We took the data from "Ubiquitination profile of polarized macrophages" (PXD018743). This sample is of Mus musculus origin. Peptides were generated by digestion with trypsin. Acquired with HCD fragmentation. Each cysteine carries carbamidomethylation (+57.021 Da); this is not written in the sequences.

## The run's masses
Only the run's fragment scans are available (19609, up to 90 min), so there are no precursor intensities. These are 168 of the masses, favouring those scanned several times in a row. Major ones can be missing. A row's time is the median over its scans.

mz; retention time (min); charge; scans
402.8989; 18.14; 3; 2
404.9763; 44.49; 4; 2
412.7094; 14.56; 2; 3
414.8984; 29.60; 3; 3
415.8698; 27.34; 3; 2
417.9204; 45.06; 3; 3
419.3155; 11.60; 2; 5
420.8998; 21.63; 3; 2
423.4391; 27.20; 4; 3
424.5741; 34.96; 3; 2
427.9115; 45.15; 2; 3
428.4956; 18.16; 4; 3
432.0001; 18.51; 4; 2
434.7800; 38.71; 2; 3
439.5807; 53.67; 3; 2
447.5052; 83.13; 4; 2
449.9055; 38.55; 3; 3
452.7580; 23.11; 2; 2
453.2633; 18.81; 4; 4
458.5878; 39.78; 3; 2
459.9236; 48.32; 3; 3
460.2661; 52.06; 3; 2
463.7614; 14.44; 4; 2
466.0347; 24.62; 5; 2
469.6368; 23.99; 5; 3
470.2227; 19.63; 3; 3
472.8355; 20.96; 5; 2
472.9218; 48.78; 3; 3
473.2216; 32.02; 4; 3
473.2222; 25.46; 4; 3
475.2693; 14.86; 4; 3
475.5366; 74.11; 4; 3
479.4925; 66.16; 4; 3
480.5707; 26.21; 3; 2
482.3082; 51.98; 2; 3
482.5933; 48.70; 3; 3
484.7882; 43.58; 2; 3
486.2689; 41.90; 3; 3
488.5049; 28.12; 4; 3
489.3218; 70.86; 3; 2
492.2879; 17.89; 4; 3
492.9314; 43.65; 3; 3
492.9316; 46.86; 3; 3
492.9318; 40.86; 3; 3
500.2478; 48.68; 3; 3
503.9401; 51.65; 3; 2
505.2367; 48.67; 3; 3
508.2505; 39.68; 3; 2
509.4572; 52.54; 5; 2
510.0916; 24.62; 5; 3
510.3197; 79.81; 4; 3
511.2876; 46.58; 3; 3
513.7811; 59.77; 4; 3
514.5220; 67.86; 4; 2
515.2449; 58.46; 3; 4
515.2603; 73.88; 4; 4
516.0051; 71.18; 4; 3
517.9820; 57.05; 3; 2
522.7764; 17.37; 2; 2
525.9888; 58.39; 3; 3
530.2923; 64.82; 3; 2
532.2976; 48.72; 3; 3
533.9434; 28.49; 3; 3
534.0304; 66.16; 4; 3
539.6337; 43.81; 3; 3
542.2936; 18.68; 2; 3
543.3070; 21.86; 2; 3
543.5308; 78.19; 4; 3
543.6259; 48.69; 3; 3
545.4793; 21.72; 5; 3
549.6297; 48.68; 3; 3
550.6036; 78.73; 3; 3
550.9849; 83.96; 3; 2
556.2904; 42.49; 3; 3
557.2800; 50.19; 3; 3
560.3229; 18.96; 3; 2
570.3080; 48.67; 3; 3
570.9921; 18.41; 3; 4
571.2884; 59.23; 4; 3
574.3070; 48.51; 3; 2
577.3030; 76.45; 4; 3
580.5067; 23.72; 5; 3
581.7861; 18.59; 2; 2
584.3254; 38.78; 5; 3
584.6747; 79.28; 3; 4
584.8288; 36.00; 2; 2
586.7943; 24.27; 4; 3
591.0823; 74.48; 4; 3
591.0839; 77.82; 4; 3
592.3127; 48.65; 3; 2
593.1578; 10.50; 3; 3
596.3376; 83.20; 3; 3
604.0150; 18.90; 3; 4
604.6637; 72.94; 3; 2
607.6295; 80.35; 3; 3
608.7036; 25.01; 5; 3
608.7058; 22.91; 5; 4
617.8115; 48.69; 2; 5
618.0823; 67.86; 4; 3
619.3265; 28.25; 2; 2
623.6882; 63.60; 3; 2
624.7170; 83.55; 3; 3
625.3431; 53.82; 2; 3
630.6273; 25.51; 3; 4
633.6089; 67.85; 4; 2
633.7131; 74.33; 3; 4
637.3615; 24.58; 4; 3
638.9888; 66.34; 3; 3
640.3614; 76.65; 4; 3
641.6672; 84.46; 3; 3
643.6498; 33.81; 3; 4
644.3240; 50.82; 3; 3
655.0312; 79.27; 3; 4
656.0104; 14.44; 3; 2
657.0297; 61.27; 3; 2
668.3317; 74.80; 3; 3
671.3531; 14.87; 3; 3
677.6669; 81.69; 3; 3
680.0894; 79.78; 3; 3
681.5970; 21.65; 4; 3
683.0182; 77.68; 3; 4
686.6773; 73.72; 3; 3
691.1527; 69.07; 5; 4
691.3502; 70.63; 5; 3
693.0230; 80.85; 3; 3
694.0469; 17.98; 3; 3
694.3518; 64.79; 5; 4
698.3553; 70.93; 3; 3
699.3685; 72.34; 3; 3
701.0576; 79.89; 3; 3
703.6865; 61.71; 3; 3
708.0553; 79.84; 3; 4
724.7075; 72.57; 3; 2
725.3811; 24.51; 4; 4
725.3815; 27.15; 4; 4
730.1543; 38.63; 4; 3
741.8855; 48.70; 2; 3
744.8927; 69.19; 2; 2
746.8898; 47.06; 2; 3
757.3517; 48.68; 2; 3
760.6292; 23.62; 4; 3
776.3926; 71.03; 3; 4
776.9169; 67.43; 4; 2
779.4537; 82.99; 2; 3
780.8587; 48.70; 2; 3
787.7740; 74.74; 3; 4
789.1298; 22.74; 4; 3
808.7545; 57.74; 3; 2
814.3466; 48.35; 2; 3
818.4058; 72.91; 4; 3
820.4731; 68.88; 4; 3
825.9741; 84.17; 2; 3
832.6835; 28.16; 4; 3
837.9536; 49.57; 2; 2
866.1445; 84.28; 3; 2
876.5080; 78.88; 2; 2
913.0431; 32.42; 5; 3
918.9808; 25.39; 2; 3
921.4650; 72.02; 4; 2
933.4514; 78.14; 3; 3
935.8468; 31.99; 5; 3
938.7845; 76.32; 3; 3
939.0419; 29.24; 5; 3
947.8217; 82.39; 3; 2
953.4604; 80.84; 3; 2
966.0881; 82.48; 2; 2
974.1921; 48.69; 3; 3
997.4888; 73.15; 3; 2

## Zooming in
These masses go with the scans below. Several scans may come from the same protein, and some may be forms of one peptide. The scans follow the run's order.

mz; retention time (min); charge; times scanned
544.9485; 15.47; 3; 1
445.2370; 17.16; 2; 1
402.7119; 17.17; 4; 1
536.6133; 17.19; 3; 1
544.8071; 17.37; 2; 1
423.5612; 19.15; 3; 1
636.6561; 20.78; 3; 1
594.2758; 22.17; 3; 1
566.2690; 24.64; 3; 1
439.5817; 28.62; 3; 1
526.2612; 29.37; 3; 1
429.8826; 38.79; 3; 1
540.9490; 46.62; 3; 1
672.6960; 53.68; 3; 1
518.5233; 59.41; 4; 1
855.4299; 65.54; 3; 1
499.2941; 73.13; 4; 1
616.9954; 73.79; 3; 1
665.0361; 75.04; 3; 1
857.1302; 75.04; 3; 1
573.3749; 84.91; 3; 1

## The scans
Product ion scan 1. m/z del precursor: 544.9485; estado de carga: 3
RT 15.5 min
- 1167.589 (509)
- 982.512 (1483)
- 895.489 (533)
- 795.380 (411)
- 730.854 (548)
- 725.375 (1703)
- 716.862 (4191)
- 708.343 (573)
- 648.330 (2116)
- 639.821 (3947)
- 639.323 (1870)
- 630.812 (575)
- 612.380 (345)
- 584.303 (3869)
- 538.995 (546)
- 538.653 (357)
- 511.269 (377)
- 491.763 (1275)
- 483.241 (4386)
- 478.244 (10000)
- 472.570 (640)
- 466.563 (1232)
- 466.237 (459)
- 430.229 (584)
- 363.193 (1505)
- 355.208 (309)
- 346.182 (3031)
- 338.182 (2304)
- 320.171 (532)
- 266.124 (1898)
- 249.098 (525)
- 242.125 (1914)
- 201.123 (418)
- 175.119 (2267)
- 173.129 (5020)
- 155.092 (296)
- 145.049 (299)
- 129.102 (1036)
Candidate sequences:
1. TVHQGQSGLK[GG]HGNR - 0.99
Protein: R3H domain-containing protein 2 (R3hdm2, Q80TM6)
Matched peaks:
- 1167.589 (509) y10
- 982.512 (1483) y8
- 895.489 (533) y7
- 795.380 (411) b8
- 730.854 (548) n/a
- 725.375 (1703) y5
- 716.862 (4191) y12^2
- 708.343 (573) y5-NH3
- 648.330 (2116) y11^2
- 639.821 (3947) y11-NH3^2
- 639.323 (1870) y11-H2O^2
- 630.812 (575) n/a
- 612.380 (345) n/a
- 584.303 (3869) y10^2
- 538.995 (546) n/a
- 538.653 (357) n/a
- 511.269 (377) y13^3
- 491.763 (1275) y8^2
- 483.241 (4386) y4
- 478.244 (10000) y12^3
- 472.570 (640) n/a
- 466.563 (1232) n/a
- 466.237 (459) b4
- 430.229 (584) n/a
- 363.193 (1505) y5^2
- 355.208 (309) n/a
- 346.182 (3031) y3
- 338.182 (2304) b3
- 320.171 (532) b3-H2O
- 266.124 (1898) int(HQ)
- 249.098 (525) n/a
- 242.125 (1914) y4^2
- 201.123 (418) b2
- 175.119 (2267) y1
- 173.129 (5020) a2
- 155.092 (296) n/a
- 145.049 (299) n/a
- 129.102 (1036) n/a

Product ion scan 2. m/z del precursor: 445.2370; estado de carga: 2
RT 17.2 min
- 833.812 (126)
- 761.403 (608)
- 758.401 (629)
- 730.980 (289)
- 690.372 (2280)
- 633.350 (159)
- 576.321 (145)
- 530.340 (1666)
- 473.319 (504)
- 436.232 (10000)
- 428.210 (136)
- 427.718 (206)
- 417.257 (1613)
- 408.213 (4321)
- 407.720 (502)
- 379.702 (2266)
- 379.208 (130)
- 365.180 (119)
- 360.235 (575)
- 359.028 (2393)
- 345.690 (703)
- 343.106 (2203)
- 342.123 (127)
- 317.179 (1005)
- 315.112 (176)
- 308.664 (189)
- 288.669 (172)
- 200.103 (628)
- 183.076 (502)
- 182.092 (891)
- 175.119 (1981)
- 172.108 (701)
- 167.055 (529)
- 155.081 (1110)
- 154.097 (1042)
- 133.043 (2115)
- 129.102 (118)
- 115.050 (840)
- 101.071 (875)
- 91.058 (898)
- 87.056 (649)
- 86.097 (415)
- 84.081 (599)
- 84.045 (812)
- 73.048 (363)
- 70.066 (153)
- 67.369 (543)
Candidate sequences: unassigned

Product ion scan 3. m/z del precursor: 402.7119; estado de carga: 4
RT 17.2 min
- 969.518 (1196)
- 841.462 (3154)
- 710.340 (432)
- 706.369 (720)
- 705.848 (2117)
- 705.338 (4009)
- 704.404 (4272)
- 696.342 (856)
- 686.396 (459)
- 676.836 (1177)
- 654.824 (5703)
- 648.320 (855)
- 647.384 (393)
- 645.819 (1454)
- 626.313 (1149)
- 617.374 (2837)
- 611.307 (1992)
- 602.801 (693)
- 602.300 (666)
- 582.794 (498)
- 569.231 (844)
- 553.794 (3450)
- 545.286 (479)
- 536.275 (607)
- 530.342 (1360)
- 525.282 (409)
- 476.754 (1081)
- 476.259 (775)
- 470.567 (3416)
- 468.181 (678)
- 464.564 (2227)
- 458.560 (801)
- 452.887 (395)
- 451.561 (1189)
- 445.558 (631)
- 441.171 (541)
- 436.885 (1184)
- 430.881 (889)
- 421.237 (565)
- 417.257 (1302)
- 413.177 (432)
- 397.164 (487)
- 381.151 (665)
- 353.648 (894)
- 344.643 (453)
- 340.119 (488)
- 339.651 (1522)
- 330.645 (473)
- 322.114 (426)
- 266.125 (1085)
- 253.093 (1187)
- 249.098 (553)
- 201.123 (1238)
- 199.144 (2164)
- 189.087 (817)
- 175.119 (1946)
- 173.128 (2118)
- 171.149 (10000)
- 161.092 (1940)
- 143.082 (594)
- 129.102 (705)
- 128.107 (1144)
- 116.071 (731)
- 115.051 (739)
Candidate sequences:
1. VVTSDHQHSSLK[GG]R - 0.99
Protein: tRNA wybutosine-synthesizing protein 4 (Lcmt2, Q8BYR1)
Matched peaks:
- 969.518 (1196) y7
- 841.462 (3154) y6
- 710.340 (432) n/a
- 706.369 (720) n/a
- 705.848 (2117) n/a
- 705.338 (4009) n/a
- 704.404 (4272) y5
- 696.342 (856) y11-H2O^2
- 686.396 (459) y5-H2O
- 676.836 (1177) n/a
- 654.824 (5703) y10^2
- 648.320 (855) n/a
- 647.384 (393) n/a
- 645.819 (1454) y10-H2O^2
- 626.313 (1149) n/a
- 617.374 (2837) y4
- 611.307 (1992) y9^2
- 602.801 (693) y9-H2O^2+i
- 602.300 (666) y9-H2O^2
- 582.794 (498) n/a
- 569.231 (844) n/a
- 553.794 (3450) y8^2
- 545.286 (479) y8-NH3^2
- 536.275 (607) n/a
- 530.342 (1360) y3
- 525.282 (409) n/a
- 476.754 (1081) y7-NH3^2
- 476.259 (775) y7-H2O^2
- 470.567 (3416) y11^3
- 468.181 (678) int(SDHQ)
- 464.564 (2227) n/a
- 458.560 (801) n/a
- 452.887 (395) n/a
- 451.561 (1189) n/a
- 445.558 (631) n/a
- 441.171 (541) int(TSDH)
- 436.885 (1184) y10^3
- 430.881 (889) n/a
- 421.237 (565) y6^2
- 417.257 (1302) y2
- 413.177 (432) n/a
- 397.164 (487) n/a
- 381.151 (665) int(DHQ)
- 353.648 (894) n/a
- 344.643 (453) n/a
- 340.119 (488) n/a
- 339.651 (1522) n/a
- 330.645 (473) n/a
- 322.114 (426) n/a
- 266.125 (1085) int(HQ)
- 253.093 (1187) int(DH)
- 249.098 (553) n/a
- 201.123 (1238) int(VT)
- 199.144 (2164) b2
- 189.087 (817) int(TS)
- 175.119 (1946) y1
- 173.128 (2118) int(VT-CO)
- 171.149 (10000) a2
- 161.092 (1940) int(TS-CO)
- 143.082 (594) n/a
- 129.102 (705) n/a
- 128.107 (1144) n/a
- 116.071 (731) n/a
- 115.051 (739) n/a

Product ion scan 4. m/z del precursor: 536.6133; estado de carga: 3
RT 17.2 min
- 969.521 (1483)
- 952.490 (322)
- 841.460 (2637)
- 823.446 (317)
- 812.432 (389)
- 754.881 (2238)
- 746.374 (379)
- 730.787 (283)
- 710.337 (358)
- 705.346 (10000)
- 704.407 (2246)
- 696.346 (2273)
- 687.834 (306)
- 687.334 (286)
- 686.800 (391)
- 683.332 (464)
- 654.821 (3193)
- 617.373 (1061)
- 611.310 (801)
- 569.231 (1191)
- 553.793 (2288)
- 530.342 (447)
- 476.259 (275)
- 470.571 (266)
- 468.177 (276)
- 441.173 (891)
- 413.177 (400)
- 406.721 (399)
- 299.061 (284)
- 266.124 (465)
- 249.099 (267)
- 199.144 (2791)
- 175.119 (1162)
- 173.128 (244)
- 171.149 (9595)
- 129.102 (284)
The same neutral mass as scan 3, in a different charge state and at about the same time. Recurring here: that scan's y3, y4, y5, y6, y7, y8^2, y9^2 and y10^2.
Candidate sequences:
1. VVTSDHQHSSLK[GG]R - 0.99
Protein: tRNA wybutosine-synthesizing protein 4 (Lcmt2, Q8BYR1)
Matched peaks:
- 969.521 (1483) y7
- 952.490 (322) y7-NH3
- 841.460 (2637) y6
- 823.446 (317) y6-H2O
- 812.432 (389) n/a
- 754.881 (2238) y12^2
- 746.374 (379) y12-NH3^2
- 730.787 (283) n/a
- 710.337 (358) n/a
- 705.346 (10000) y11^2
- 704.407 (2246) y5
- 696.346 (2273) y11-H2O^2
- 687.834 (306) n/a
- 687.334 (286) n/a
- 686.800 (391) n/a
- 683.332 (464) n/a
- 654.821 (3193) y10^2
- 617.373 (1061) y4
- 611.310 (801) y9^2
- 569.231 (1191) n/a
- 553.793 (2288) y8^2
- 530.342 (447) y3
- 476.259 (275) y7-H2O^2
- 470.571 (266) n/a
- 468.177 (276) n/a
- 441.173 (891) int(TSDH)
- 413.177 (400) n/a
- 406.721 (399) n/a
- 299.061 (284) n/a
- 266.124 (465) int(HQ)
- 249.099 (267) n/a
- 199.144 (2791) b2
- 175.119 (1162) y1
- 173.128 (244) n/a
- 171.149 (9595) a2
- 129.102 (284) n/a

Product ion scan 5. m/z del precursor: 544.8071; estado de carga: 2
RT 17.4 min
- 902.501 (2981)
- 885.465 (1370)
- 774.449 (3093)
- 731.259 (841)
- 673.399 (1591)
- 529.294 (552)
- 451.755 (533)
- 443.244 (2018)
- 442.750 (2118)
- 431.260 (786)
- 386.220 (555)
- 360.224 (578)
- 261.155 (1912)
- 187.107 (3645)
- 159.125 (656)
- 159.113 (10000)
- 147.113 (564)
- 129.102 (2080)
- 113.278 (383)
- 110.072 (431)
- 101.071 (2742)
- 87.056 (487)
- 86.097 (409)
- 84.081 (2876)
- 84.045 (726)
Candidate sequences:
1. SVQTK[GG]AVNK - 0.99
Protein: HEAT repeat-containing protein 1 (Heatr1, G3X9B1)
Matched peaks:
- 902.501 (2981) y7
- 885.465 (1370) n/a
- 774.449 (3093) y6
- 731.259 (841) n/a
- 673.399 (1591) y5
- 529.294 (552) n/a
- 451.755 (533) y7^2
- 443.244 (2018) y7-NH3^2
- 442.750 (2118) y7-H2O^2
- 431.260 (786) y4
- 386.220 (555) n/a
- 360.224 (578) y3
- 261.155 (1912) y2
- 187.107 (3645) b2
- 159.125 (656) n/a
- 159.113 (10000) a2
- 147.113 (564) y1
- 129.102 (2080) y1-H2O
- 113.278 (383) n/a
- 110.072 (431) n/a
- 101.071 (2742) imm Q
- 87.056 (487) imm N
- 86.097 (409) n/a
- 84.081 (2876) imm K-NH3
- 84.045 (726) imm Q-NH3

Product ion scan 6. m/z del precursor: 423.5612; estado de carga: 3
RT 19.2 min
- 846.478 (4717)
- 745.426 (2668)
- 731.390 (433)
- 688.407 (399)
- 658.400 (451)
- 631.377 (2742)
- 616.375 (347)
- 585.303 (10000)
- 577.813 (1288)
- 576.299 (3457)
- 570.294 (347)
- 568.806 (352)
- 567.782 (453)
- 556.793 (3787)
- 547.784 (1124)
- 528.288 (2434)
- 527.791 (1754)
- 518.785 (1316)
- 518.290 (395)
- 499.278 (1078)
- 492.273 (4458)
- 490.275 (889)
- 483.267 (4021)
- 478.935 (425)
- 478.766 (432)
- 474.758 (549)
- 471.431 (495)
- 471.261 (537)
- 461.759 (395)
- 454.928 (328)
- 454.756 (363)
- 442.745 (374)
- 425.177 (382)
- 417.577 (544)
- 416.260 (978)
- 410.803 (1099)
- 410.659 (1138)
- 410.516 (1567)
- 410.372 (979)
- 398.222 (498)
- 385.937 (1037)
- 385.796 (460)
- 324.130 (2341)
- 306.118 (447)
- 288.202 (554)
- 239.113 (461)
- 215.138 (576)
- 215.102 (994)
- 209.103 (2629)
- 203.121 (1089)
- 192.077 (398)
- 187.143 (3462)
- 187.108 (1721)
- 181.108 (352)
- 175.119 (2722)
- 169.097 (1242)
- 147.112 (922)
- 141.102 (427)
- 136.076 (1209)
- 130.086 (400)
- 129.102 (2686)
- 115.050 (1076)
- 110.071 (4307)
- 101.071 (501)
Candidate sequences:
1. VDAHTSK[GG]QLR - 0.99
Protein: HEAT repeat-containing protein 1 (Heatr1, G3X9B1)
Matched peaks:
- 846.478 (4717) y6
- 745.426 (2668) y5
- 731.390 (433) n/a
- 688.407 (399) n/a
- 658.400 (451) y4
- 631.377 (2742) n/a
- 616.375 (347) n/a
- 585.303 (10000) y9^2
- 577.813 (1288) n/a
- 576.299 (3457) y9-H2O^2
- 570.294 (347) n/a
- 568.806 (352) n/a
- 567.782 (453) n/a
- 556.793 (3787) n/a
- 547.784 (1124) b9^2
- 528.288 (2434) n/a
- 527.791 (1754) y8^2
- 518.785 (1316) y8-H2O^2
- 518.290 (395) n/a
- 499.278 (1078) n/a
- 492.273 (4458) y7^2
- 490.275 (889) n/a
- 483.267 (4021) y7-H2O^2
- 478.935 (425) n/a
- 478.766 (432) n/a
- 474.758 (549) n/a
- 471.431 (495) n/a
- 471.261 (537) n/a
- 461.759 (395) n/a
- 454.928 (328) n/a
- 454.756 (363) n/a
- 442.745 (374) n/a
- 425.177 (382) int(DAHT)
- 417.577 (544) n/a
- 416.260 (978) y3
- 410.803 (1099) n/a
- 410.659 (1138) n/a
- 410.516 (1567) n/a
- 410.372 (979) n/a
- 398.222 (498) n/a
- 385.937 (1037) n/a
- 385.796 (460) n/a
- 324.130 (2341) int(DAH)
- 306.118 (447) n/a
- 288.202 (554) y2
- 239.113 (461) int(HT)
- 215.138 (576) n/a
- 215.102 (994) b2
- 209.103 (2629) int(AH)
- 203.121 (1089) n/a
- 192.077 (398) n/a
- 187.143 (3462) n/a
- 187.108 (1721) a2
- 181.108 (352) int(AH-CO)
- 175.119 (2722) y1
- 169.097 (1242) n/a
- 147.112 (922) n/a
- 141.102 (427) n/a
- 136.076 (1209) n/a
- 130.086 (400) n/a
- 129.102 (2686) n/a
- 115.050 (1076) n/a
- 110.071 (4307) imm H
- 101.071 (501) imm Q

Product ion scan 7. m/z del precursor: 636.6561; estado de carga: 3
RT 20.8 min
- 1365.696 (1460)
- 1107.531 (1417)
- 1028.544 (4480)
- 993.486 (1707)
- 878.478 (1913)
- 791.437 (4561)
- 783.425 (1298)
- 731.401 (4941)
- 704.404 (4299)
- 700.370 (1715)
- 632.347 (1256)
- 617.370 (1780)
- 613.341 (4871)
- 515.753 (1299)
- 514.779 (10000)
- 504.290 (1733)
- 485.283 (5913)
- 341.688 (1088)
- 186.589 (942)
Candidate sequences:
1. RAGTVQSTNDSSSLSK[GG]R - 0.99
Protein: tRNA wybutosine-synthesizing protein 4 (Lcmt2, Q8BYR1)
Matched peaks:
- 1365.696 (1460) n/a
- 1107.531 (1417) y9
- 1028.544 (4480) n/a
- 993.486 (1707) y8
- 878.478 (1913) y7
- 791.437 (4561) y6
- 783.425 (1298) b8-H2O
- 731.401 (4941) n/a
- 704.404 (4299) y5
- 700.370 (1715) b7
- 632.347 (1256) n/a
- 617.370 (1780) y4
- 613.341 (4871) b6
- 515.753 (1299) b10^2
- 514.779 (10000) n/a
- 504.290 (1733) y3
- 485.283 (5913) b5
- 341.688 (1088) b7-H2O^2
- 186.589 (942) n/a

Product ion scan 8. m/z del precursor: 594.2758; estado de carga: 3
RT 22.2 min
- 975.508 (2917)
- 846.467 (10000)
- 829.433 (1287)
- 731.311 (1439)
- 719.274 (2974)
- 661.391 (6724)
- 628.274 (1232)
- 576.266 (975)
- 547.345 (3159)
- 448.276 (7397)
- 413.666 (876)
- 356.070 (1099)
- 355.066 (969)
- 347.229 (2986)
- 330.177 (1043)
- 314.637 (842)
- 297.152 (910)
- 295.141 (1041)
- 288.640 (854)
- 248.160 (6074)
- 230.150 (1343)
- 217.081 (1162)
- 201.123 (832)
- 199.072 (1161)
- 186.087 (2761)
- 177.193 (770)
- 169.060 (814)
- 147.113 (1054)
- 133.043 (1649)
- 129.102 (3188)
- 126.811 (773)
Candidate sequences:
1. SK[GG]DNCSEGQNVTVTK - 0.99
Protein: tRNA wybutosine-synthesizing protein 4 (Lcmt2, Q8BYR1)
Matched peaks:
- 975.508 (2917) y9
- 846.467 (10000) y8
- 829.433 (1287) y8-NH3
- 731.311 (1439) n/a
- 719.274 (2974) b5
- 661.391 (6724) y6
- 628.274 (1232) n/a
- 576.266 (975) n/a
- 547.345 (3159) y5
- 448.276 (7397) y4
- 413.666 (876) n/a
- 356.070 (1099) n/a
- 355.066 (969) n/a
- 347.229 (2986) y3
- 330.177 (1043) b2
- 314.637 (842) n/a
- 297.152 (910) n/a
- 295.141 (1041) n/a
- 288.640 (854) n/a
- 248.160 (6074) y2
- 230.150 (1343) y2-H2O
- 217.081 (1162) int(SE)
- 201.123 (832) int(VT)
- 199.072 (1161) int(SE-H2O)
- 186.087 (2761) int(GQ)
- 177.193 (770) n/a
- 169.060 (814) n/a
- 147.113 (1054) y1
- 133.043 (1649) imm C(cam)
- 129.102 (3188) y1-H2O
- 126.811 (773) n/a

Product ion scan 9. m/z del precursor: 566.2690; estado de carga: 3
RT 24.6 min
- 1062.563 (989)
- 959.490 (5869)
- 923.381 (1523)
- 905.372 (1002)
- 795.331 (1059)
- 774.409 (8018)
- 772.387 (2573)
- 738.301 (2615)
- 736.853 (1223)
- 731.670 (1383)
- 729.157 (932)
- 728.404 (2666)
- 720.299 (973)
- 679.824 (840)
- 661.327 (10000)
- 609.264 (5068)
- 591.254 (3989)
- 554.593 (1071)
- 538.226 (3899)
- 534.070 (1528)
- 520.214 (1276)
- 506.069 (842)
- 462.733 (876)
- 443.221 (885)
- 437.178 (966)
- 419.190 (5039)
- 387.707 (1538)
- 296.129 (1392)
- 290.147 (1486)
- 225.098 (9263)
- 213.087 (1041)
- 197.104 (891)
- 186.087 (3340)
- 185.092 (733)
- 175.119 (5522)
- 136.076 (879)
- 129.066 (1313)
Candidate sequences:
1. HSPDTAEGQLK[GG]EDR - 0.99
Protein: Rapamycin-insensitive companion of mTOR (Rictor, Q6QI06)
Matched peaks:
- 1062.563 (989) n/a
- 959.490 (5869) y7
- 923.381 (1523) b9
- 905.372 (1002) b9-H2O
- 795.331 (1059) b8
- 774.409 (8018) y5
- 772.387 (2573) n/a
- 738.301 (2615) b7
- 736.853 (1223) y12^2
- 731.670 (1383) n/a
- 729.157 (932) n/a
- 728.404 (2666) n/a
- 720.299 (973) b7-H2O
- 679.824 (840) n/a
- 661.327 (10000) y4
- 609.264 (5068) b6
- 591.254 (3989) b6-H2O
- 554.593 (1071) n/a
- 538.226 (3899) b5
- 534.070 (1528) n/a
- 520.214 (1276) b5-H2O
- 506.069 (842) n/a
- 462.733 (876) n/a
- 443.221 (885) y6-NH3^2
- 437.178 (966) b4
- 419.190 (5039) y3
- 387.707 (1538) y5^2
- 296.129 (1392) b6-H2O^2
- 290.147 (1486) y2
- 225.098 (9263) b2
- 213.087 (1041) int(PD)
- 197.104 (891) a2
- 186.087 (3340) int(GQ)
- 185.092 (733) int(SP)
- 175.119 (5522) y1
- 136.076 (879) n/a
- 129.066 (1313) n/a

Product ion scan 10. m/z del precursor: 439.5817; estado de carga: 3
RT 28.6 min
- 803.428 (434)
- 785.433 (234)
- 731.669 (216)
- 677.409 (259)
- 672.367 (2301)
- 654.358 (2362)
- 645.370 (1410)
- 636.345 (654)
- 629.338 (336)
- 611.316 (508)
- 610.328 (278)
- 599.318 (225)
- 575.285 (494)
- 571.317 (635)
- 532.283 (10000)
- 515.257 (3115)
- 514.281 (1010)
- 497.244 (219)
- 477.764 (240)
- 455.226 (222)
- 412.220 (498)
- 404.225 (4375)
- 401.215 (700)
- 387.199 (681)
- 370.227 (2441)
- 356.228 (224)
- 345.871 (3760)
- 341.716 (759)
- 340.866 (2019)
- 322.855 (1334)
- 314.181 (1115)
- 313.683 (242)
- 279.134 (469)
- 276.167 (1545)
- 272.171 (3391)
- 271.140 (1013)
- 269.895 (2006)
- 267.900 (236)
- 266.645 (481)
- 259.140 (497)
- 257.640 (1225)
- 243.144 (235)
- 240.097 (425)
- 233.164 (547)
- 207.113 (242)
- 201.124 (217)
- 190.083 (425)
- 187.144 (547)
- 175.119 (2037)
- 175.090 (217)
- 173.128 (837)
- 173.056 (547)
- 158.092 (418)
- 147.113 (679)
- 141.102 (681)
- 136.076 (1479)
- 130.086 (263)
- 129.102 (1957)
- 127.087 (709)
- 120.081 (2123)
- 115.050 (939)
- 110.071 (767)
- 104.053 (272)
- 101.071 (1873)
Candidate sequences:
1. AK[GG]SLGTIQQTR - 0.99
Protein: HEAT repeat-containing protein 1 (Heatr1, G3X9B1)
Matched peaks:
- 803.428 (434) y7
- 785.433 (234) y7-H2O
- 731.669 (216) n/a
- 677.409 (259) n/a
- 672.367 (2301) b6
- 654.358 (2362) b6-H2O
- 645.370 (1410) y5
- 636.345 (654) n/a
- 629.338 (336) n/a
- 611.316 (508) n/a
- 610.328 (278) n/a
- 599.318 (225) n/a
- 575.285 (494) n/a
- 571.317 (635) b5
- 532.283 (10000) y4
- 515.257 (3115) y4-NH3
- 514.281 (1010) n/a
- 497.244 (219) n/a
- 477.764 (240) n/a
- 455.226 (222) n/a
- 412.220 (498) n/a
- 404.225 (4375) y3
- 401.215 (700) b3
- 387.199 (681) y3-NH3
- 370.227 (2441) n/a
- 356.228 (224) n/a
- 345.871 (3760) n/a
- 341.716 (759) n/a
- 340.866 (2019) n/a
- 322.855 (1334) n/a
- 314.181 (1115) b2
- 313.683 (242) n/a
- 279.134 (469) n/a
- 276.167 (1545) y2
- 272.171 (3391) n/a
- 271.140 (1013) n/a
- 269.895 (2006) n/a
- 267.900 (236) n/a
- 266.645 (481) y4^2
- 259.140 (497) y2-NH3
- 257.640 (1225) y4-H2O^2
- 243.144 (235) n/a
- 240.097 (425) n/a
- 233.164 (547) n/a
- 207.113 (242) n/a
- 201.124 (217) int(SL)
- 190.083 (425) n/a
- 187.144 (547) n/a
- 175.119 (2037) y1
- 175.090 (217) n/a
- 173.128 (837) int(SL-CO)
- 173.056 (547) n/a
- 158.092 (418) y1-NH3
- 147.113 (679) n/a
- 141.102 (681) n/a
- 136.076 (1479) n/a
- 130.086 (263) n/a
- 129.102 (1957) n/a
- 127.087 (709) n/a
- 120.081 (2123) n/a
- 115.050 (939) n/a
- 110.071 (767) n/a
- 104.053 (272) n/a
- 101.071 (1873) imm Q

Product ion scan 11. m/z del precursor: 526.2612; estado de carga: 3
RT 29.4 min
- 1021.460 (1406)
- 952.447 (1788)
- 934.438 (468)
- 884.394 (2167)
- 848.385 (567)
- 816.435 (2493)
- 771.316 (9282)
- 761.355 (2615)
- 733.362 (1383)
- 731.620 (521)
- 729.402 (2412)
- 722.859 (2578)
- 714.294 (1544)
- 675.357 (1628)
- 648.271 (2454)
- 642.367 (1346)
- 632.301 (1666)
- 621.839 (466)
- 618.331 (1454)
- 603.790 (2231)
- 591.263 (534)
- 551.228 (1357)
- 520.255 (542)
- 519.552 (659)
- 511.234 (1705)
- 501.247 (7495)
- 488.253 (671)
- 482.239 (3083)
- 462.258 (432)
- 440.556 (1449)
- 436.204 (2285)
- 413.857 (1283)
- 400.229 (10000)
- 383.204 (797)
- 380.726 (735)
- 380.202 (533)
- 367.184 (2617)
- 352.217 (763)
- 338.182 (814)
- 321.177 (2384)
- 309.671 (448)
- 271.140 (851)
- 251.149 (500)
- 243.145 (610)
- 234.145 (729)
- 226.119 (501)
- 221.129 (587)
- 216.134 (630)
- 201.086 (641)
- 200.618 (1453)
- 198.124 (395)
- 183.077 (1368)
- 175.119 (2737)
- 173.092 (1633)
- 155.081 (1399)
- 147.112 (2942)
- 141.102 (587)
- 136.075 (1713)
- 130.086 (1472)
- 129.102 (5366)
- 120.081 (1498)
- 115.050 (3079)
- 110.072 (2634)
Candidate sequences:
1. EAIK[GG]HIGYDDSSK - 0.90
Protein: S-adenosylmethionine synthase isoform type-2 (Mat2a, Q3THS6)
Matched peaks:
- 1021.460 (1406) y9
- 952.447 (1788) n/a
- 934.438 (468) n/a
- 884.394 (2167) y8
- 848.385 (567) n/a
- 816.435 (2493) n/a
- 771.316 (9282) y7
- 761.355 (2615) n/a
- 733.362 (1383) n/a
- 731.620 (521) n/a
- 729.402 (2412) n/a
- 722.859 (2578) n/a
- 714.294 (1544) y6
- 675.357 (1628) b5-H2O
- 648.271 (2454) n/a
- 642.367 (1346) n/a
- 632.301 (1666) y10^2
- 621.839 (466) n/a
- 618.331 (1454) n/a
- 603.790 (2231) n/a
- 591.263 (534) n/a
- 551.228 (1357) y5
- 520.255 (542) precursor-H2O^3
- 519.552 (659) n/a
- 511.234 (1705) y9^2
- 501.247 (7495) n/a
- 488.253 (671) n/a
- 482.239 (3083) n/a
- 462.258 (432) n/a
- 440.556 (1449) n/a
- 436.204 (2285) y4
- 413.857 (1283) n/a
- 400.229 (10000) n/a
- 383.204 (797) n/a
- 380.726 (735) n/a
- 380.202 (533) n/a
- 367.184 (2617) n/a
- 352.217 (763) n/a
- 338.182 (814) b5-H2O^2
- 321.177 (2384) y3
- 309.671 (448) n/a
- 271.140 (851) n/a
- 251.149 (500) n/a
- 243.145 (610) n/a
- 234.145 (729) y2
- 226.119 (501) n/a
- 221.129 (587) n/a
- 216.134 (630) y2-H2O
- 201.086 (641) b2
- 200.618 (1453) n/a
- 198.124 (395) n/a
- 183.077 (1368) b2-H2O
- 175.119 (2737) n/a
- 173.092 (1633) a2
- 155.081 (1399) n/a
- 147.112 (2942) y1
- 141.102 (587) n/a
- 136.075 (1713) imm Y
- 130.086 (1472) y1-NH3
- 129.102 (5366) y1-H2O
- 120.081 (1498) n/a
- 115.050 (3079) n/a
- 110.072 (2634) imm H

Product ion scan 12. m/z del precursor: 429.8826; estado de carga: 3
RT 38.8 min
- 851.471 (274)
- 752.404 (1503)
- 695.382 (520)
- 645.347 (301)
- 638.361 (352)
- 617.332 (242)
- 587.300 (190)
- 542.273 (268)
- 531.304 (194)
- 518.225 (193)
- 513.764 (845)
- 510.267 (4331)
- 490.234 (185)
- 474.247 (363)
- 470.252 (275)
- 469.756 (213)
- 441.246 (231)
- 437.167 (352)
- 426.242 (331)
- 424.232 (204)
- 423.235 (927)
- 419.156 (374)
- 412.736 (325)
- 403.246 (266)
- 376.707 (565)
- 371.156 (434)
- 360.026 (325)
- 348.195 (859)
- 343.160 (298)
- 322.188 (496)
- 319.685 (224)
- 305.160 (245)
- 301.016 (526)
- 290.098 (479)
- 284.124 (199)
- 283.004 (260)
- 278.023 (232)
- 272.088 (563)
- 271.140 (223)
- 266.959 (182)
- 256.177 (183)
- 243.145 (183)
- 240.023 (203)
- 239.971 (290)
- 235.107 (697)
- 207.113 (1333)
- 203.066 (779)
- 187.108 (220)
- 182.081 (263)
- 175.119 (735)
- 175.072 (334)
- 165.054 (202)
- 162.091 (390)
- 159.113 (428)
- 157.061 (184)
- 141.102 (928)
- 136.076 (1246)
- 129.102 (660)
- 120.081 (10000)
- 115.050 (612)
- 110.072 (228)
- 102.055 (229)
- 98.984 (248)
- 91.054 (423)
Candidate sequences:
1. FSDSVK[GG]STFR - 0.99
Protein: Cell cycle progression protein 1 (Ccpg1, Q640L3)
Matched peaks:
- 851.471 (274) y6
- 752.404 (1503) y5
- 695.382 (520) n/a
- 645.347 (301) n/a
- 638.361 (352) n/a
- 617.332 (242) n/a
- 587.300 (190) n/a
- 542.273 (268) n/a
- 531.304 (194) n/a
- 518.225 (193) b5-H2O
- 513.764 (845) n/a
- 510.267 (4331) y4
- 490.234 (185) n/a
- 474.247 (363) n/a
- 470.252 (275) n/a
- 469.756 (213) y7^2
- 441.246 (231) n/a
- 437.167 (352) b4
- 426.242 (331) y6^2
- 424.232 (204) n/a
- 423.235 (927) y3
- 419.156 (374) b4-H2O
- 412.736 (325) n/a
- 403.246 (266) n/a
- 376.707 (565) y5^2
- 371.156 (434) n/a
- 360.026 (325) n/a
- 348.195 (859) n/a
- 343.160 (298) n/a
- 322.188 (496) y2
- 319.685 (224) n/a
- 305.160 (245) y2-NH3
- 301.016 (526) n/a
- 290.098 (479) int(SDS)
- 284.124 (199) n/a
- 283.004 (260) n/a
- 278.023 (232) n/a
- 272.088 (563) int(SDS-H2O)
- 271.140 (223) n/a
- 266.959 (182) n/a
- 256.177 (183) n/a
- 243.145 (183) n/a
- 240.023 (203) n/a
- 239.971 (290) n/a
- 235.107 (697) b2
- 207.113 (1333) a2
- 203.066 (779) int(SD)
- 187.108 (220) int(SV)
- 182.081 (263) n/a
- 175.119 (735) y1
- 175.072 (334) int(SD-CO)
- 165.054 (202) n/a
- 162.091 (390) n/a
- 159.113 (428) int(SV-CO)
- 157.061 (184) n/a
- 141.102 (928) n/a
- 136.076 (1246) n/a
- 129.102 (660) n/a
- 120.081 (10000) imm F
- 115.050 (612) n/a
- 110.072 (228) n/a
- 102.055 (229) n/a
- 98.984 (248) n/a
- 91.054 (423) n/a

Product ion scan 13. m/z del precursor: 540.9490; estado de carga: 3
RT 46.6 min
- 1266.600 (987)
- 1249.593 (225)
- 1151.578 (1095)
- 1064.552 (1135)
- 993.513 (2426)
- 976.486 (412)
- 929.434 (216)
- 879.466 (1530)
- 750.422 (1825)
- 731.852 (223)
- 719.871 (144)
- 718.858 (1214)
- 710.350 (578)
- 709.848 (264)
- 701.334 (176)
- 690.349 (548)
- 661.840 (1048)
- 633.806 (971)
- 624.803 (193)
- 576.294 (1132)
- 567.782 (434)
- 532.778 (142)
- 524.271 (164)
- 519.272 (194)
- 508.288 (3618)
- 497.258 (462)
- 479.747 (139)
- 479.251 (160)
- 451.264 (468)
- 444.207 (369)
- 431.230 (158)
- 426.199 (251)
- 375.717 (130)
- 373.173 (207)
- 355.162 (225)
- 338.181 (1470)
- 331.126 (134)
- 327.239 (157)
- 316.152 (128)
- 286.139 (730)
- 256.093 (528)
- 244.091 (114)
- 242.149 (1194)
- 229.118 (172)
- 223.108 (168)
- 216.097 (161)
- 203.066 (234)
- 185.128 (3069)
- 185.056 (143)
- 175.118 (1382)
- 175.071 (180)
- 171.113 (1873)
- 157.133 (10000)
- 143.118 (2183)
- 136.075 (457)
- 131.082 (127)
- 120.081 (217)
Candidate sequences:
1. ALGLDSANEK[GG]GLYR - 0.99
Protein: Peptidyl-prolyl cis-trans isomerase FKBP5 (Fkbp5, Q64378)
Matched peaks:
- 1266.600 (987) y10
- 1249.593 (225) n/a
- 1151.578 (1095) y9
- 1064.552 (1135) y8
- 993.513 (2426) y7
- 976.486 (412) y7-NH3
- 929.434 (216) n/a
- 879.466 (1530) y6
- 750.422 (1825) y5
- 731.852 (223) n/a
- 719.871 (144) n/a
- 718.858 (1214) y12^2
- 710.350 (578) y12-NH3^2
- 709.848 (264) y12-H2O^2
- 701.334 (176) n/a
- 690.349 (548) y11^2
- 661.840 (1048) n/a
- 633.806 (971) y10^2
- 624.803 (193) y10-H2O^2
- 576.294 (1132) y9^2
- 567.782 (434) y9-NH3^2
- 532.778 (142) y8^2
- 524.271 (164) n/a
- 519.272 (194) n/a
- 508.288 (3618) y4
- 497.258 (462) y7^2
- 479.747 (139) n/a
- 479.251 (160) n/a
- 451.264 (468) y3
- 444.207 (369) n/a
- 431.230 (158) y6-H2O^2
- 426.199 (251) n/a
- 375.717 (130) y5^2
- 373.173 (207) int(GLDS)
- 355.162 (225) n/a
- 338.181 (1470) y2
- 331.126 (134) n/a
- 327.239 (157) n/a
- 316.152 (128) int(LDS)
- 286.139 (730) int(GLD)
- 256.093 (528) n/a
- 244.091 (114) int(NE)
- 242.149 (1194) b3
- 229.118 (172) int(LD)
- 223.108 (168) n/a
- 216.097 (161) int(NE-CO)
- 203.066 (234) int(DS)
- 185.128 (3069) b2
- 185.056 (143) int(DS-H2O)
- 175.118 (1382) y1
- 175.071 (180) int(DS-CO)
- 171.113 (1873) int(LG)
- 157.133 (10000) a2
- 143.118 (2183) int(LG-CO)
- 136.075 (457) imm Y
- 131.082 (127) n/a
- 120.081 (217) n/a

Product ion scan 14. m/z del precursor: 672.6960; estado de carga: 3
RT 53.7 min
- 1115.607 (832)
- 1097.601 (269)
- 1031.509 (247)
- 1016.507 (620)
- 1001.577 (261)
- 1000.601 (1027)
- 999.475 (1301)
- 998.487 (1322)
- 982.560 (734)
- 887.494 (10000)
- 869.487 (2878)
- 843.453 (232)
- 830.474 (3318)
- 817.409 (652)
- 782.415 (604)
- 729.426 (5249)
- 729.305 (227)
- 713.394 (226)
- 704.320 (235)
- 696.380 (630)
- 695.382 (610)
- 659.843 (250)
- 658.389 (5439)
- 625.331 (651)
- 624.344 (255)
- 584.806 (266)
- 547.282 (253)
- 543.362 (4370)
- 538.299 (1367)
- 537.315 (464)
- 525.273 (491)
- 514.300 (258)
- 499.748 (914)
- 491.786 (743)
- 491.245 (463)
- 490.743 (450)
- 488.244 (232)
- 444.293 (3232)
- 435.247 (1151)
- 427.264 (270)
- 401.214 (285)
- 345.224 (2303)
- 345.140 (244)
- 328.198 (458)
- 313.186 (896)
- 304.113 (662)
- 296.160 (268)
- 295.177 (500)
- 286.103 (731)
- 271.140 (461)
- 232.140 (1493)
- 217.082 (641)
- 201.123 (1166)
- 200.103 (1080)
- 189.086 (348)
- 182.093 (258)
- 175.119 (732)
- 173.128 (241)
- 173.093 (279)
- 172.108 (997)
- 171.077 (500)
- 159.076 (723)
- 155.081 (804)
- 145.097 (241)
Candidate sequences:
1. QALK[GG]SASTDLGTADVVLGR - 0.99
Protein: R3H domain-containing protein 2 (R3hdm2, Q80TM6)
Matched peaks:
- 1115.607 (832) y11
- 1097.601 (269) y11-H2O
- 1031.509 (247) n/a
- 1016.507 (620) b9
- 1001.577 (261) n/a
- 1000.601 (1027) n/a
- 999.475 (1301) b9-NH3
- 998.487 (1322) b9-H2O
- 982.560 (734) y10-H2O
- 887.494 (10000) y9
- 869.487 (2878) y9-H2O
- 843.453 (232) n/a
- 830.474 (3318) y8
- 817.409 (652) n/a
- 782.415 (604) b7-H2O
- 729.426 (5249) y7
- 729.305 (227) n/a
- 713.394 (226) b6
- 704.320 (235) n/a
- 696.380 (630) n/a
- 695.382 (610) b6-H2O
- 659.843 (250) n/a
- 658.389 (5439) y6
- 625.331 (651) b5-NH3
- 624.344 (255) b5-H2O
- 584.806 (266) b11-H2O^2
- 547.282 (253) n/a
- 543.362 (4370) y5
- 538.299 (1367) b4-NH3
- 537.315 (464) b4-H2O
- 525.273 (491) n/a
- 514.300 (258) int(ALK[GG]S)
- 499.748 (914) b9-H2O^2
- 491.786 (743) y10-H2O^2
- 491.245 (463) n/a
- 490.743 (450) n/a
- 488.244 (232) int(K[GG]SAS)
- 444.293 (3232) y4
- 435.247 (1151) y9-H2O^2
- 427.264 (270) y4-NH3
- 401.214 (285) int(K[GG]SA)
- 345.224 (2303) y3
- 345.140 (244) int(GTAD)
- 328.198 (458) y3-NH3
- 313.186 (896) b3
- 304.113 (662) int(STD)
- 296.160 (268) b3-NH3
- 295.177 (500) b3-H2O
- 286.103 (731) int(STD-H2O)
- 271.140 (461) n/a
- 232.140 (1493) y2
- 217.082 (641) int(TD)
- 201.123 (1166) n/a
- 200.103 (1080) b2
- 189.086 (348) int(ST)
- 182.093 (258) b2-H2O
- 175.119 (732) y1
- 173.128 (241) n/a
- 173.093 (279) int(TA)
- 172.108 (997) a2
- 171.077 (500) int(ST-H2O)
- 159.076 (723) int(SA)
- 155.081 (804) int(TA-H2O)
- 145.097 (241) int(TA-CO)

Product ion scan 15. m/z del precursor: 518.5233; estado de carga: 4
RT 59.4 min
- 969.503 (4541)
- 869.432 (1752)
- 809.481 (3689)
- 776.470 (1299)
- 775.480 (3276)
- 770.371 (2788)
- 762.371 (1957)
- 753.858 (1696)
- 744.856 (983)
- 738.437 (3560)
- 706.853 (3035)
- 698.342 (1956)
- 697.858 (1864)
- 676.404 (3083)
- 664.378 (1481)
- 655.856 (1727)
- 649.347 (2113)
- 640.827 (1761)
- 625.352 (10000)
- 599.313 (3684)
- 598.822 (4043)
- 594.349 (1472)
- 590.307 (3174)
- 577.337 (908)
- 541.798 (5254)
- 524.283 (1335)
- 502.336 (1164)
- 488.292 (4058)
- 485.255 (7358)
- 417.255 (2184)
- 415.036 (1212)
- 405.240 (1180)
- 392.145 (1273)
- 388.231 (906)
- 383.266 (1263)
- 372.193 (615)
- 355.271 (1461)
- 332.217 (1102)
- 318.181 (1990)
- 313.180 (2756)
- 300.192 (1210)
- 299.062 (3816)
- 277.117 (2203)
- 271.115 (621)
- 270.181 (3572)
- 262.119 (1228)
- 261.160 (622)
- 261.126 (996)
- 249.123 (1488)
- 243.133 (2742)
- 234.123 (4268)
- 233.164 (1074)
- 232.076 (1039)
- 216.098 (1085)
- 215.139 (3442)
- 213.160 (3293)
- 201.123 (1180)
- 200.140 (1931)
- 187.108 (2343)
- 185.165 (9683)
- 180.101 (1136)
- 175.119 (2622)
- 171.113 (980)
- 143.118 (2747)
Candidate sequences:
1. LVGLFEDTNLCAIHAK[GG]R - 0.99
Protein: Histone H3.1 (H3c1, P68433) (or a close relative)
Matched peaks:
- 969.503 (4541) y7
- 869.432 (1752) n/a
- 809.481 (3689) y6
- 776.470 (1299) n/a
- 775.480 (3276) n/a
- 770.371 (2788) n/a
- 762.371 (1957) y12-H2O^2
- 753.858 (1696) n/a
- 744.856 (983) n/a
- 738.437 (3560) y5
- 706.853 (3035) y11^2
- 698.342 (1956) y11-NH3^2
- 697.858 (1864) n/a
- 676.404 (3083) n/a
- 664.378 (1481) n/a
- 655.856 (1727) n/a
- 649.347 (2113) y10^2
- 640.827 (1761) y10-NH3^2
- 625.352 (10000) y4
- 599.313 (3684) n/a
- 598.822 (4043) y9^2
- 594.349 (1472) n/a
- 590.307 (3174) y9-NH3^2
- 577.337 (908) n/a
- 541.798 (5254) y8^2
- 524.283 (1335) n/a
- 502.336 (1164) n/a
- 488.292 (4058) y3
- 485.255 (7358) y7^2
- 417.255 (2184) y2
- 415.036 (1212) n/a
- 405.240 (1180) y6^2
- 392.145 (1273) int(FED)
- 388.231 (906) n/a
- 383.266 (1263) b4
- 372.193 (615) n/a
- 355.271 (1461) a4
- 332.217 (1102) n/a
- 318.181 (1990) int(GLF)
- 313.180 (2756) y4^2
- 300.192 (1210) n/a
- 299.062 (3816) n/a
- 277.117 (2203) int(FE)
- 271.115 (621) n/a
- 270.181 (3572) b3
- 262.119 (1228) n/a
- 261.160 (622) int(LF)
- 261.126 (996) n/a
- 249.123 (1488) int(FE-CO)
- 243.133 (2742) n/a
- 234.123 (4268) n/a
- 233.164 (1074) int(LF-CO)
- 232.076 (1039) int(CA)
- 216.098 (1085) int(TN)
- 215.139 (3442) n/a
- 213.160 (3293) b2
- 201.123 (1180) n/a
- 200.140 (1931) n/a
- 187.108 (2343) n/a
- 185.165 (9683) a2
- 180.101 (1136) n/a
- 175.119 (2622) y1
- 171.113 (980) int(GL)
- 143.118 (2747) int(GL-CO)

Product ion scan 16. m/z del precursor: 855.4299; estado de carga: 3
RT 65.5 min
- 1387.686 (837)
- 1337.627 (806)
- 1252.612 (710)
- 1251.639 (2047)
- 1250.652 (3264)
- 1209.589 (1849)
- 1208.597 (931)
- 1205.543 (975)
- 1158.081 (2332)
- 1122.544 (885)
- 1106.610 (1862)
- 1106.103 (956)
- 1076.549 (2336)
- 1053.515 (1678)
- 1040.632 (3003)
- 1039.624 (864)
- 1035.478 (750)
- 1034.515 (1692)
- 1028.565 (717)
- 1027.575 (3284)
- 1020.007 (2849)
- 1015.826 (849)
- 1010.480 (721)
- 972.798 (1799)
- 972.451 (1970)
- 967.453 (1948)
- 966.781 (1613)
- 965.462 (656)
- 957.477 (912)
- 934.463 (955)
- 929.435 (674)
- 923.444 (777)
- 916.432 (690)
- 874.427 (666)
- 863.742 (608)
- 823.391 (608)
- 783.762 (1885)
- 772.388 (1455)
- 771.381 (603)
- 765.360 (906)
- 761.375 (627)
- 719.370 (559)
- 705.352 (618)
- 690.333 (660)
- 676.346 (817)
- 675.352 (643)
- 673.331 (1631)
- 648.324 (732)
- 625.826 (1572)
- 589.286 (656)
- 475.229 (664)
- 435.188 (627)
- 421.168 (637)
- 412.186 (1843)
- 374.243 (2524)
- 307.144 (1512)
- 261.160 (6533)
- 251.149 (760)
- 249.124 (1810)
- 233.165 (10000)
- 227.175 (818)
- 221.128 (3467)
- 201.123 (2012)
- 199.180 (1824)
Candidate sequences: unknown

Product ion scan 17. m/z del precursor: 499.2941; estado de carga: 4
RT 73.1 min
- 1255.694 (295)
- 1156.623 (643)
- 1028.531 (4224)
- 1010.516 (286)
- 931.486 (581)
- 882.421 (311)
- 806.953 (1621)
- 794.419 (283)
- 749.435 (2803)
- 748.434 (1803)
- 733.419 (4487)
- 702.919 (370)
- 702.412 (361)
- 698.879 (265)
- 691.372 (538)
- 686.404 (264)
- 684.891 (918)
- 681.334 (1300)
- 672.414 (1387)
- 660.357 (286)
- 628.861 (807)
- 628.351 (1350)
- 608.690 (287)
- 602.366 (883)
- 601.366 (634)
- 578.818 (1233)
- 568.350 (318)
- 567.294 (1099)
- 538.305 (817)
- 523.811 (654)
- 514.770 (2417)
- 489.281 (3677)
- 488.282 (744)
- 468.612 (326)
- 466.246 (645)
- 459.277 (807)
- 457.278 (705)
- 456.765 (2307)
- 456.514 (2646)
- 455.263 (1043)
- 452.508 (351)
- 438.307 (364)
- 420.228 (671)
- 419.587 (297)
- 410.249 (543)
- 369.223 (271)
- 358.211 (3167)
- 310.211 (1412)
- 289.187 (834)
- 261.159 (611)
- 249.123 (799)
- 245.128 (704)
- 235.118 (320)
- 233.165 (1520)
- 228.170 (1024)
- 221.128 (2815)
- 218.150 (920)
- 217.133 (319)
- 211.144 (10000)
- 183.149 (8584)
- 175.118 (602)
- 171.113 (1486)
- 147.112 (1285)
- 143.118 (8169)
Candidate sequences: no confident match

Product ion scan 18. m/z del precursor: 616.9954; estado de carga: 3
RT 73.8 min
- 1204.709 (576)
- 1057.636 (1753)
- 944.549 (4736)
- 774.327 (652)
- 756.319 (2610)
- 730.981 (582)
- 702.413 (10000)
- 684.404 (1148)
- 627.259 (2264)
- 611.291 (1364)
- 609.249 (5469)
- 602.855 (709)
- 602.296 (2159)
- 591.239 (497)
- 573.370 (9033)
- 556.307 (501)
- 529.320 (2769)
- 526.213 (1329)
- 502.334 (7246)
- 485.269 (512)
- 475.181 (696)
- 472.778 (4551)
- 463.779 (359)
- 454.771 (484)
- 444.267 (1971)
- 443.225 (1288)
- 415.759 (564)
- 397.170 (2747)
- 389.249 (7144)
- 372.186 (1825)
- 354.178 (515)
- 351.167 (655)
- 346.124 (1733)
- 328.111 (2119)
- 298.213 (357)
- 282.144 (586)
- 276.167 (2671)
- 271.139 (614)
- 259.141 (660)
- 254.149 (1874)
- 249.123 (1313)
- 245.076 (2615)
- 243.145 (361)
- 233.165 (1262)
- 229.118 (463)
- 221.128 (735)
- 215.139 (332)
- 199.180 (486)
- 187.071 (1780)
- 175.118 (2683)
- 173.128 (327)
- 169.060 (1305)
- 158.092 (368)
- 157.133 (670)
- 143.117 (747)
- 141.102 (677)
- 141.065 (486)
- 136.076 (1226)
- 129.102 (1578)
Candidate sequences:
1. EGIDETFIK[GG]EAILTR - 0.99
Protein: HEAT repeat-containing protein 1 (Heatr1, G3X9B1)
Matched peaks:
- 1204.709 (576) y9
- 1057.636 (1753) y8
- 944.549 (4736) y7
- 774.327 (652) b7-H2O
- 756.319 (2610) n/a
- 730.981 (582) n/a
- 702.413 (10000) y6
- 684.404 (1148) y6-H2O
- 627.259 (2264) b6-H2O
- 611.291 (1364) n/a
- 609.249 (5469) n/a
- 602.855 (709) y9^2
- 602.296 (2159) n/a
- 591.239 (497) n/a
- 573.370 (9033) y5
- 556.307 (501) int(IK[GG]EA)
- 529.320 (2769) y8^2
- 526.213 (1329) b5-H2O
- 502.334 (7246) y4
- 485.269 (512) int(IK[GG]E)
- 475.181 (696) n/a
- 472.778 (4551) y7^2
- 463.779 (359) y7-H2O^2
- 454.771 (484) n/a
- 444.267 (1971) n/a
- 443.225 (1288) int(K[GG]EA)
- 415.759 (564) n/a
- 397.170 (2747) b4-H2O
- 389.249 (7144) y3
- 372.186 (1825) int(K[GG]E)
- 354.178 (515) int(K[GG]E-H2O)
- 351.167 (655) n/a
- 346.124 (1733) int(DET)
- 328.111 (2119) int(DET-H2O)
- 298.213 (357) int(AIL)
- 282.144 (586) b3-H2O
- 276.167 (2671) y2
- 271.139 (614) n/a
- 259.141 (660) y2-NH3
- 254.149 (1874) n/a
- 249.123 (1313) int(TF)
- 245.076 (2615) int(DE)
- 243.145 (361) n/a
- 233.165 (1262) n/a
- 229.118 (463) int(ID)
- 221.128 (735) int(TF-CO)
- 215.139 (332) int(LT)
- 199.180 (486) n/a
- 187.071 (1780) b2
- 175.118 (2683) y1
- 173.128 (327) n/a
- 169.060 (1305) b2-H2O
- 158.092 (368) y1-NH3
- 157.133 (670) n/a
- 143.117 (747) n/a
- 141.102 (677) n/a
- 141.065 (486) n/a
- 136.076 (1226) n/a
- 129.102 (1578) n/a

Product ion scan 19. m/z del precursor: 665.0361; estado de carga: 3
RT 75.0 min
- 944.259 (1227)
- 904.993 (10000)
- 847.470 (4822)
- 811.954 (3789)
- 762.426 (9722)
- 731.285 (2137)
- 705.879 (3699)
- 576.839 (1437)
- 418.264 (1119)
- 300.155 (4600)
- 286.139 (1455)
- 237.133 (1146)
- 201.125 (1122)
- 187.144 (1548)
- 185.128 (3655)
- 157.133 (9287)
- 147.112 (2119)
Candidate sequences:
1. ALDAVLEEHLK[GG]EITGLK - 0.90
2. ALDAVLEEHLKEITGLK[GG] - 0.10
Too few site-determining ions to place the modification firmly.
Protein: HEAT repeat-containing protein 1 (Heatr1, G3X9B1)
Matched peaks (first sequence):
- 944.259 (1227) n/a
- 904.993 (10000) y15^2
- 847.470 (4822) y14^2
- 811.954 (3789) y13^2
- 762.426 (9722) y12^2
- 731.285 (2137) n/a
- 705.879 (3699) y11^2
- 576.839 (1437) y9^2
- 418.264 (1119) y4
- 300.155 (4600) b3
- 286.139 (1455) int(DAV)
- 237.133 (1146) n/a
- 201.125 (1122) y4-NH3^2
- 187.144 (1548) n/a
- 185.128 (3655) b2
- 157.133 (9287) a2
- 147.112 (2119) y1

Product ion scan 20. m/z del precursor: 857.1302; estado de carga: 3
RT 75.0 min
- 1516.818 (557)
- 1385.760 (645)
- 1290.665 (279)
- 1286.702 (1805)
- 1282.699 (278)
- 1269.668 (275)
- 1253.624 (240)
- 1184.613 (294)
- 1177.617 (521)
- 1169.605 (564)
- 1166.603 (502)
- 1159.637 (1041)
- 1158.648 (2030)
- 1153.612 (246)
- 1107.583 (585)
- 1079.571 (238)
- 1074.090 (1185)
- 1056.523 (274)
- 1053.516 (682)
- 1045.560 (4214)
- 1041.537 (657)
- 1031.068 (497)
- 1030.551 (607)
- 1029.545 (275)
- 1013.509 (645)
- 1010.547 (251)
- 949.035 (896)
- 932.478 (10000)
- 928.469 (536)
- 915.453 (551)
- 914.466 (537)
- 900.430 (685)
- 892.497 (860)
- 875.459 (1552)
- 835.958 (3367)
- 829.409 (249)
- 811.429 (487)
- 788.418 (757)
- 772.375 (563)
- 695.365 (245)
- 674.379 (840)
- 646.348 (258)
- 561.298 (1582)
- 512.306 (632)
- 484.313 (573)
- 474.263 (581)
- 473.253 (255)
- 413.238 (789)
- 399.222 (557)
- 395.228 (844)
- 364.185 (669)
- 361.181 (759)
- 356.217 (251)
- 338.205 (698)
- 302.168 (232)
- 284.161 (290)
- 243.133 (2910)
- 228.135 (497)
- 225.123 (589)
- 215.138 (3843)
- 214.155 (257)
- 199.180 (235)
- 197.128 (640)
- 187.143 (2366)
Candidate sequences:
1. EIIGVGNQK[GG]MVQLLGSNLSLGER - 0.99
Protein: HEAT repeat-containing protein 1 (Heatr1, G3X9B1)
Matched peaks:
- 1516.818 (557) y14
- 1385.760 (645) y13
- 1290.665 (279) n/a
- 1286.702 (1805) y12
- 1282.699 (278) n/a
- 1269.668 (275) y12-NH3
- 1253.624 (240) n/a
- 1184.613 (294) b10
- 1177.617 (521) n/a
- 1169.605 (564) n/a
- 1166.603 (502) b10-H2O
- 1159.637 (1041) n/a
- 1158.648 (2030) y11
- 1153.612 (246) n/a
- 1107.583 (585) y20^2
- 1079.571 (238) n/a
- 1074.090 (1185) n/a
- 1056.523 (274) n/a
- 1053.516 (682) n/a
- 1045.560 (4214) y10
- 1041.537 (657) n/a
- 1031.068 (497) n/a
- 1030.551 (607) n/a
- 1029.545 (275) y18^2
- 1013.509 (645) n/a
- 1010.547 (251) n/a
- 949.035 (896) n/a
- 932.478 (10000) y9
- 928.469 (536) n/a
- 915.453 (551) y9-NH3
- 914.466 (537) y9-H2O
- 900.430 (685) n/a
- 892.497 (860) n/a
- 875.459 (1552) y8
- 835.958 (3367) n/a
- 829.409 (249) n/a
- 811.429 (487) b8
- 788.418 (757) y7
- 772.375 (563) n/a
- 695.365 (245) n/a
- 674.379 (840) y6
- 646.348 (258) n/a
- 561.298 (1582) y5
- 512.306 (632) b5
- 484.313 (573) a5
- 474.263 (581) y4
- 473.253 (255) int(K[GG]MV)
- 413.238 (789) b4
- 399.222 (557) n/a
- 395.228 (844) b4-H2O
- 364.185 (669) n/a
- 361.181 (759) y3
- 356.217 (251) b3
- 338.205 (698) b3-H2O
- 302.168 (232) n/a
- 284.161 (290) n/a
- 243.133 (2910) b2
- 228.135 (497) int(VQ)
- 225.123 (589) b2-H2O
- 215.138 (3843) a2
- 214.155 (257) n/a
- 199.180 (235) n/a
- 197.128 (640) n/a
- 187.143 (2366) n/a

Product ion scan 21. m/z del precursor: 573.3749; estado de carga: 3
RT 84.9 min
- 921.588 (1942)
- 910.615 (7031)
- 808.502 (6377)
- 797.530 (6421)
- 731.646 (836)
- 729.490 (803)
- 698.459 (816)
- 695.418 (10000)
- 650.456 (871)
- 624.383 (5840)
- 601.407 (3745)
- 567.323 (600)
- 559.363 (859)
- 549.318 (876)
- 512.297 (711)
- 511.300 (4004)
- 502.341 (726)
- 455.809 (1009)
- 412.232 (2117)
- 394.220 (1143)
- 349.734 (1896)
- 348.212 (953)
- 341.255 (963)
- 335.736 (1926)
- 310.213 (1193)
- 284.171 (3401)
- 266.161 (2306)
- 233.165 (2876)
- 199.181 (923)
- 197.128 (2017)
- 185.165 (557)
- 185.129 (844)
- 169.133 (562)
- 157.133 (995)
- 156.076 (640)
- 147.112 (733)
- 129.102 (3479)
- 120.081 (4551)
Candidate sequences:
1. FLKLVPVLLAIVQHK - 0.99
Protein: HEAT repeat-containing protein 1 (Heatr1, G3X9B1)
Matched peaks:
- 921.588 (1942) y8
- 910.615 (7031) b8
- 808.502 (6377) y7
- 797.530 (6421) b7
- 731.646 (836) n/a
- 729.490 (803) y13^2
- 698.459 (816) b6
- 695.418 (10000) y6
- 650.456 (871) n/a
- 624.383 (5840) y5
- 601.407 (3745) b5
- 567.323 (600) n/a
- 559.363 (859) y10^2
- 549.318 (876) n/a
- 512.297 (711) n/a
- 511.300 (4004) y4
- 502.341 (726) b4
- 455.809 (1009) b8^2
- 412.232 (2117) y3
- 394.220 (1143) y3-H2O
- 349.734 (1896) b6^2
- 348.212 (953) y6^2
- 341.255 (963) int(KLV)
- 335.736 (1926) n/a
- 310.213 (1193) int(LVP)
- 284.171 (3401) y2
- 266.161 (2306) y2-H2O
- 233.165 (2876) a2
- 199.181 (923) n/a
- 197.128 (2017) int(VP)
- 185.165 (557) n/a
- 185.129 (844) int(LA)
- 169.133 (562) int(VP-CO)
- 157.133 (995) int(LA-CO)
- 156.076 (640) n/a
- 147.112 (733) y1
- 129.102 (3479) y1-H2O
- 120.081 (4551) imm F

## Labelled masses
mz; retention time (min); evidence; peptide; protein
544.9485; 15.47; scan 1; TVHQGQSGLK[GG]HGNR; R3hdm2
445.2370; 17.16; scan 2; unknown; -
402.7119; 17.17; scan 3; VVTSDHQHSSLK[GG]R; Lcmt2
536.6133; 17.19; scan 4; VVTSDHQHSSLK[GG]R; Lcmt2
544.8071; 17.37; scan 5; SVQTK[GG]AVNK; Heatr1
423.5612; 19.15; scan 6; VDAHTSK[GG]QLR; Heatr1
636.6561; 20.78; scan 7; RAGTVQSTNDSSSLSK[GG]R; Lcmt2
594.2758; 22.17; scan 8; SK[GG]DNCSEGQNVTVTK; Lcmt2
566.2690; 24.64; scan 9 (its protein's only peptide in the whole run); HSPDTAEGQLK[GG]EDR; Rictor (rests on one peptide)
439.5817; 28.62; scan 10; AK[GG]SLGTIQQTR; Heatr1
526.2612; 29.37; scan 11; EAIK[GG]HIGYDDSSK; Mat2a
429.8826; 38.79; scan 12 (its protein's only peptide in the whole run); FSDSVK[GG]STFR; Ccpg1 (rests on one peptide)
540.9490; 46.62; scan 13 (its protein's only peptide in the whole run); ALGLDSANEK[GG]GLYR; Fkbp5 (rests on one peptide)
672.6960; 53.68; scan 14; QALK[GG]SASTDLGTADVVLGR; R3hdm2
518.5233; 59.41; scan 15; LVGLFEDTNLCAIHAK[GG]R; H3c1 (or a close relative)
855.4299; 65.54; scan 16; unknown; -
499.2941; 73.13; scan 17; unknown; -
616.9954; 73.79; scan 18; EGIDETFIK[GG]EAILTR; Heatr1
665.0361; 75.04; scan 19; ALDAVLEEHLK[GG]EITGLK (site uncertain); Heatr1
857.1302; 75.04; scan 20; EIIGVGNQK[GG]MVQLLGSNLSLGER; Heatr1
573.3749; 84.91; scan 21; FLKLVPVLLAIVQHK; Heatr1

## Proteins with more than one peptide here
- Scans 1 and 14: 2 peptides of R3H domain-containing protein 2 (R3hdm2, Q80TM6). These scans cover residues 900-913 and 917-935 of its 1044 residues.
- Scans 3, 4, 7 and 8: 3 peptides of tRNA wybutosine-synthesizing protein 4 (Lcmt2, Q8BYR1). These scans cover residues 9-25, 345-357 and 454-468 of its 686 residues.
- Scans 5, 6, 10, 18, 19, 20 and 21: 7 peptides of HEAT repeat-containing protein 1 (Heatr1, G3X9B1). These scans cover residues 80-88, 439-455, 511-525, 655-677, 1171-1181, 1501-1510 and 1640-1654 of its 2143 residues.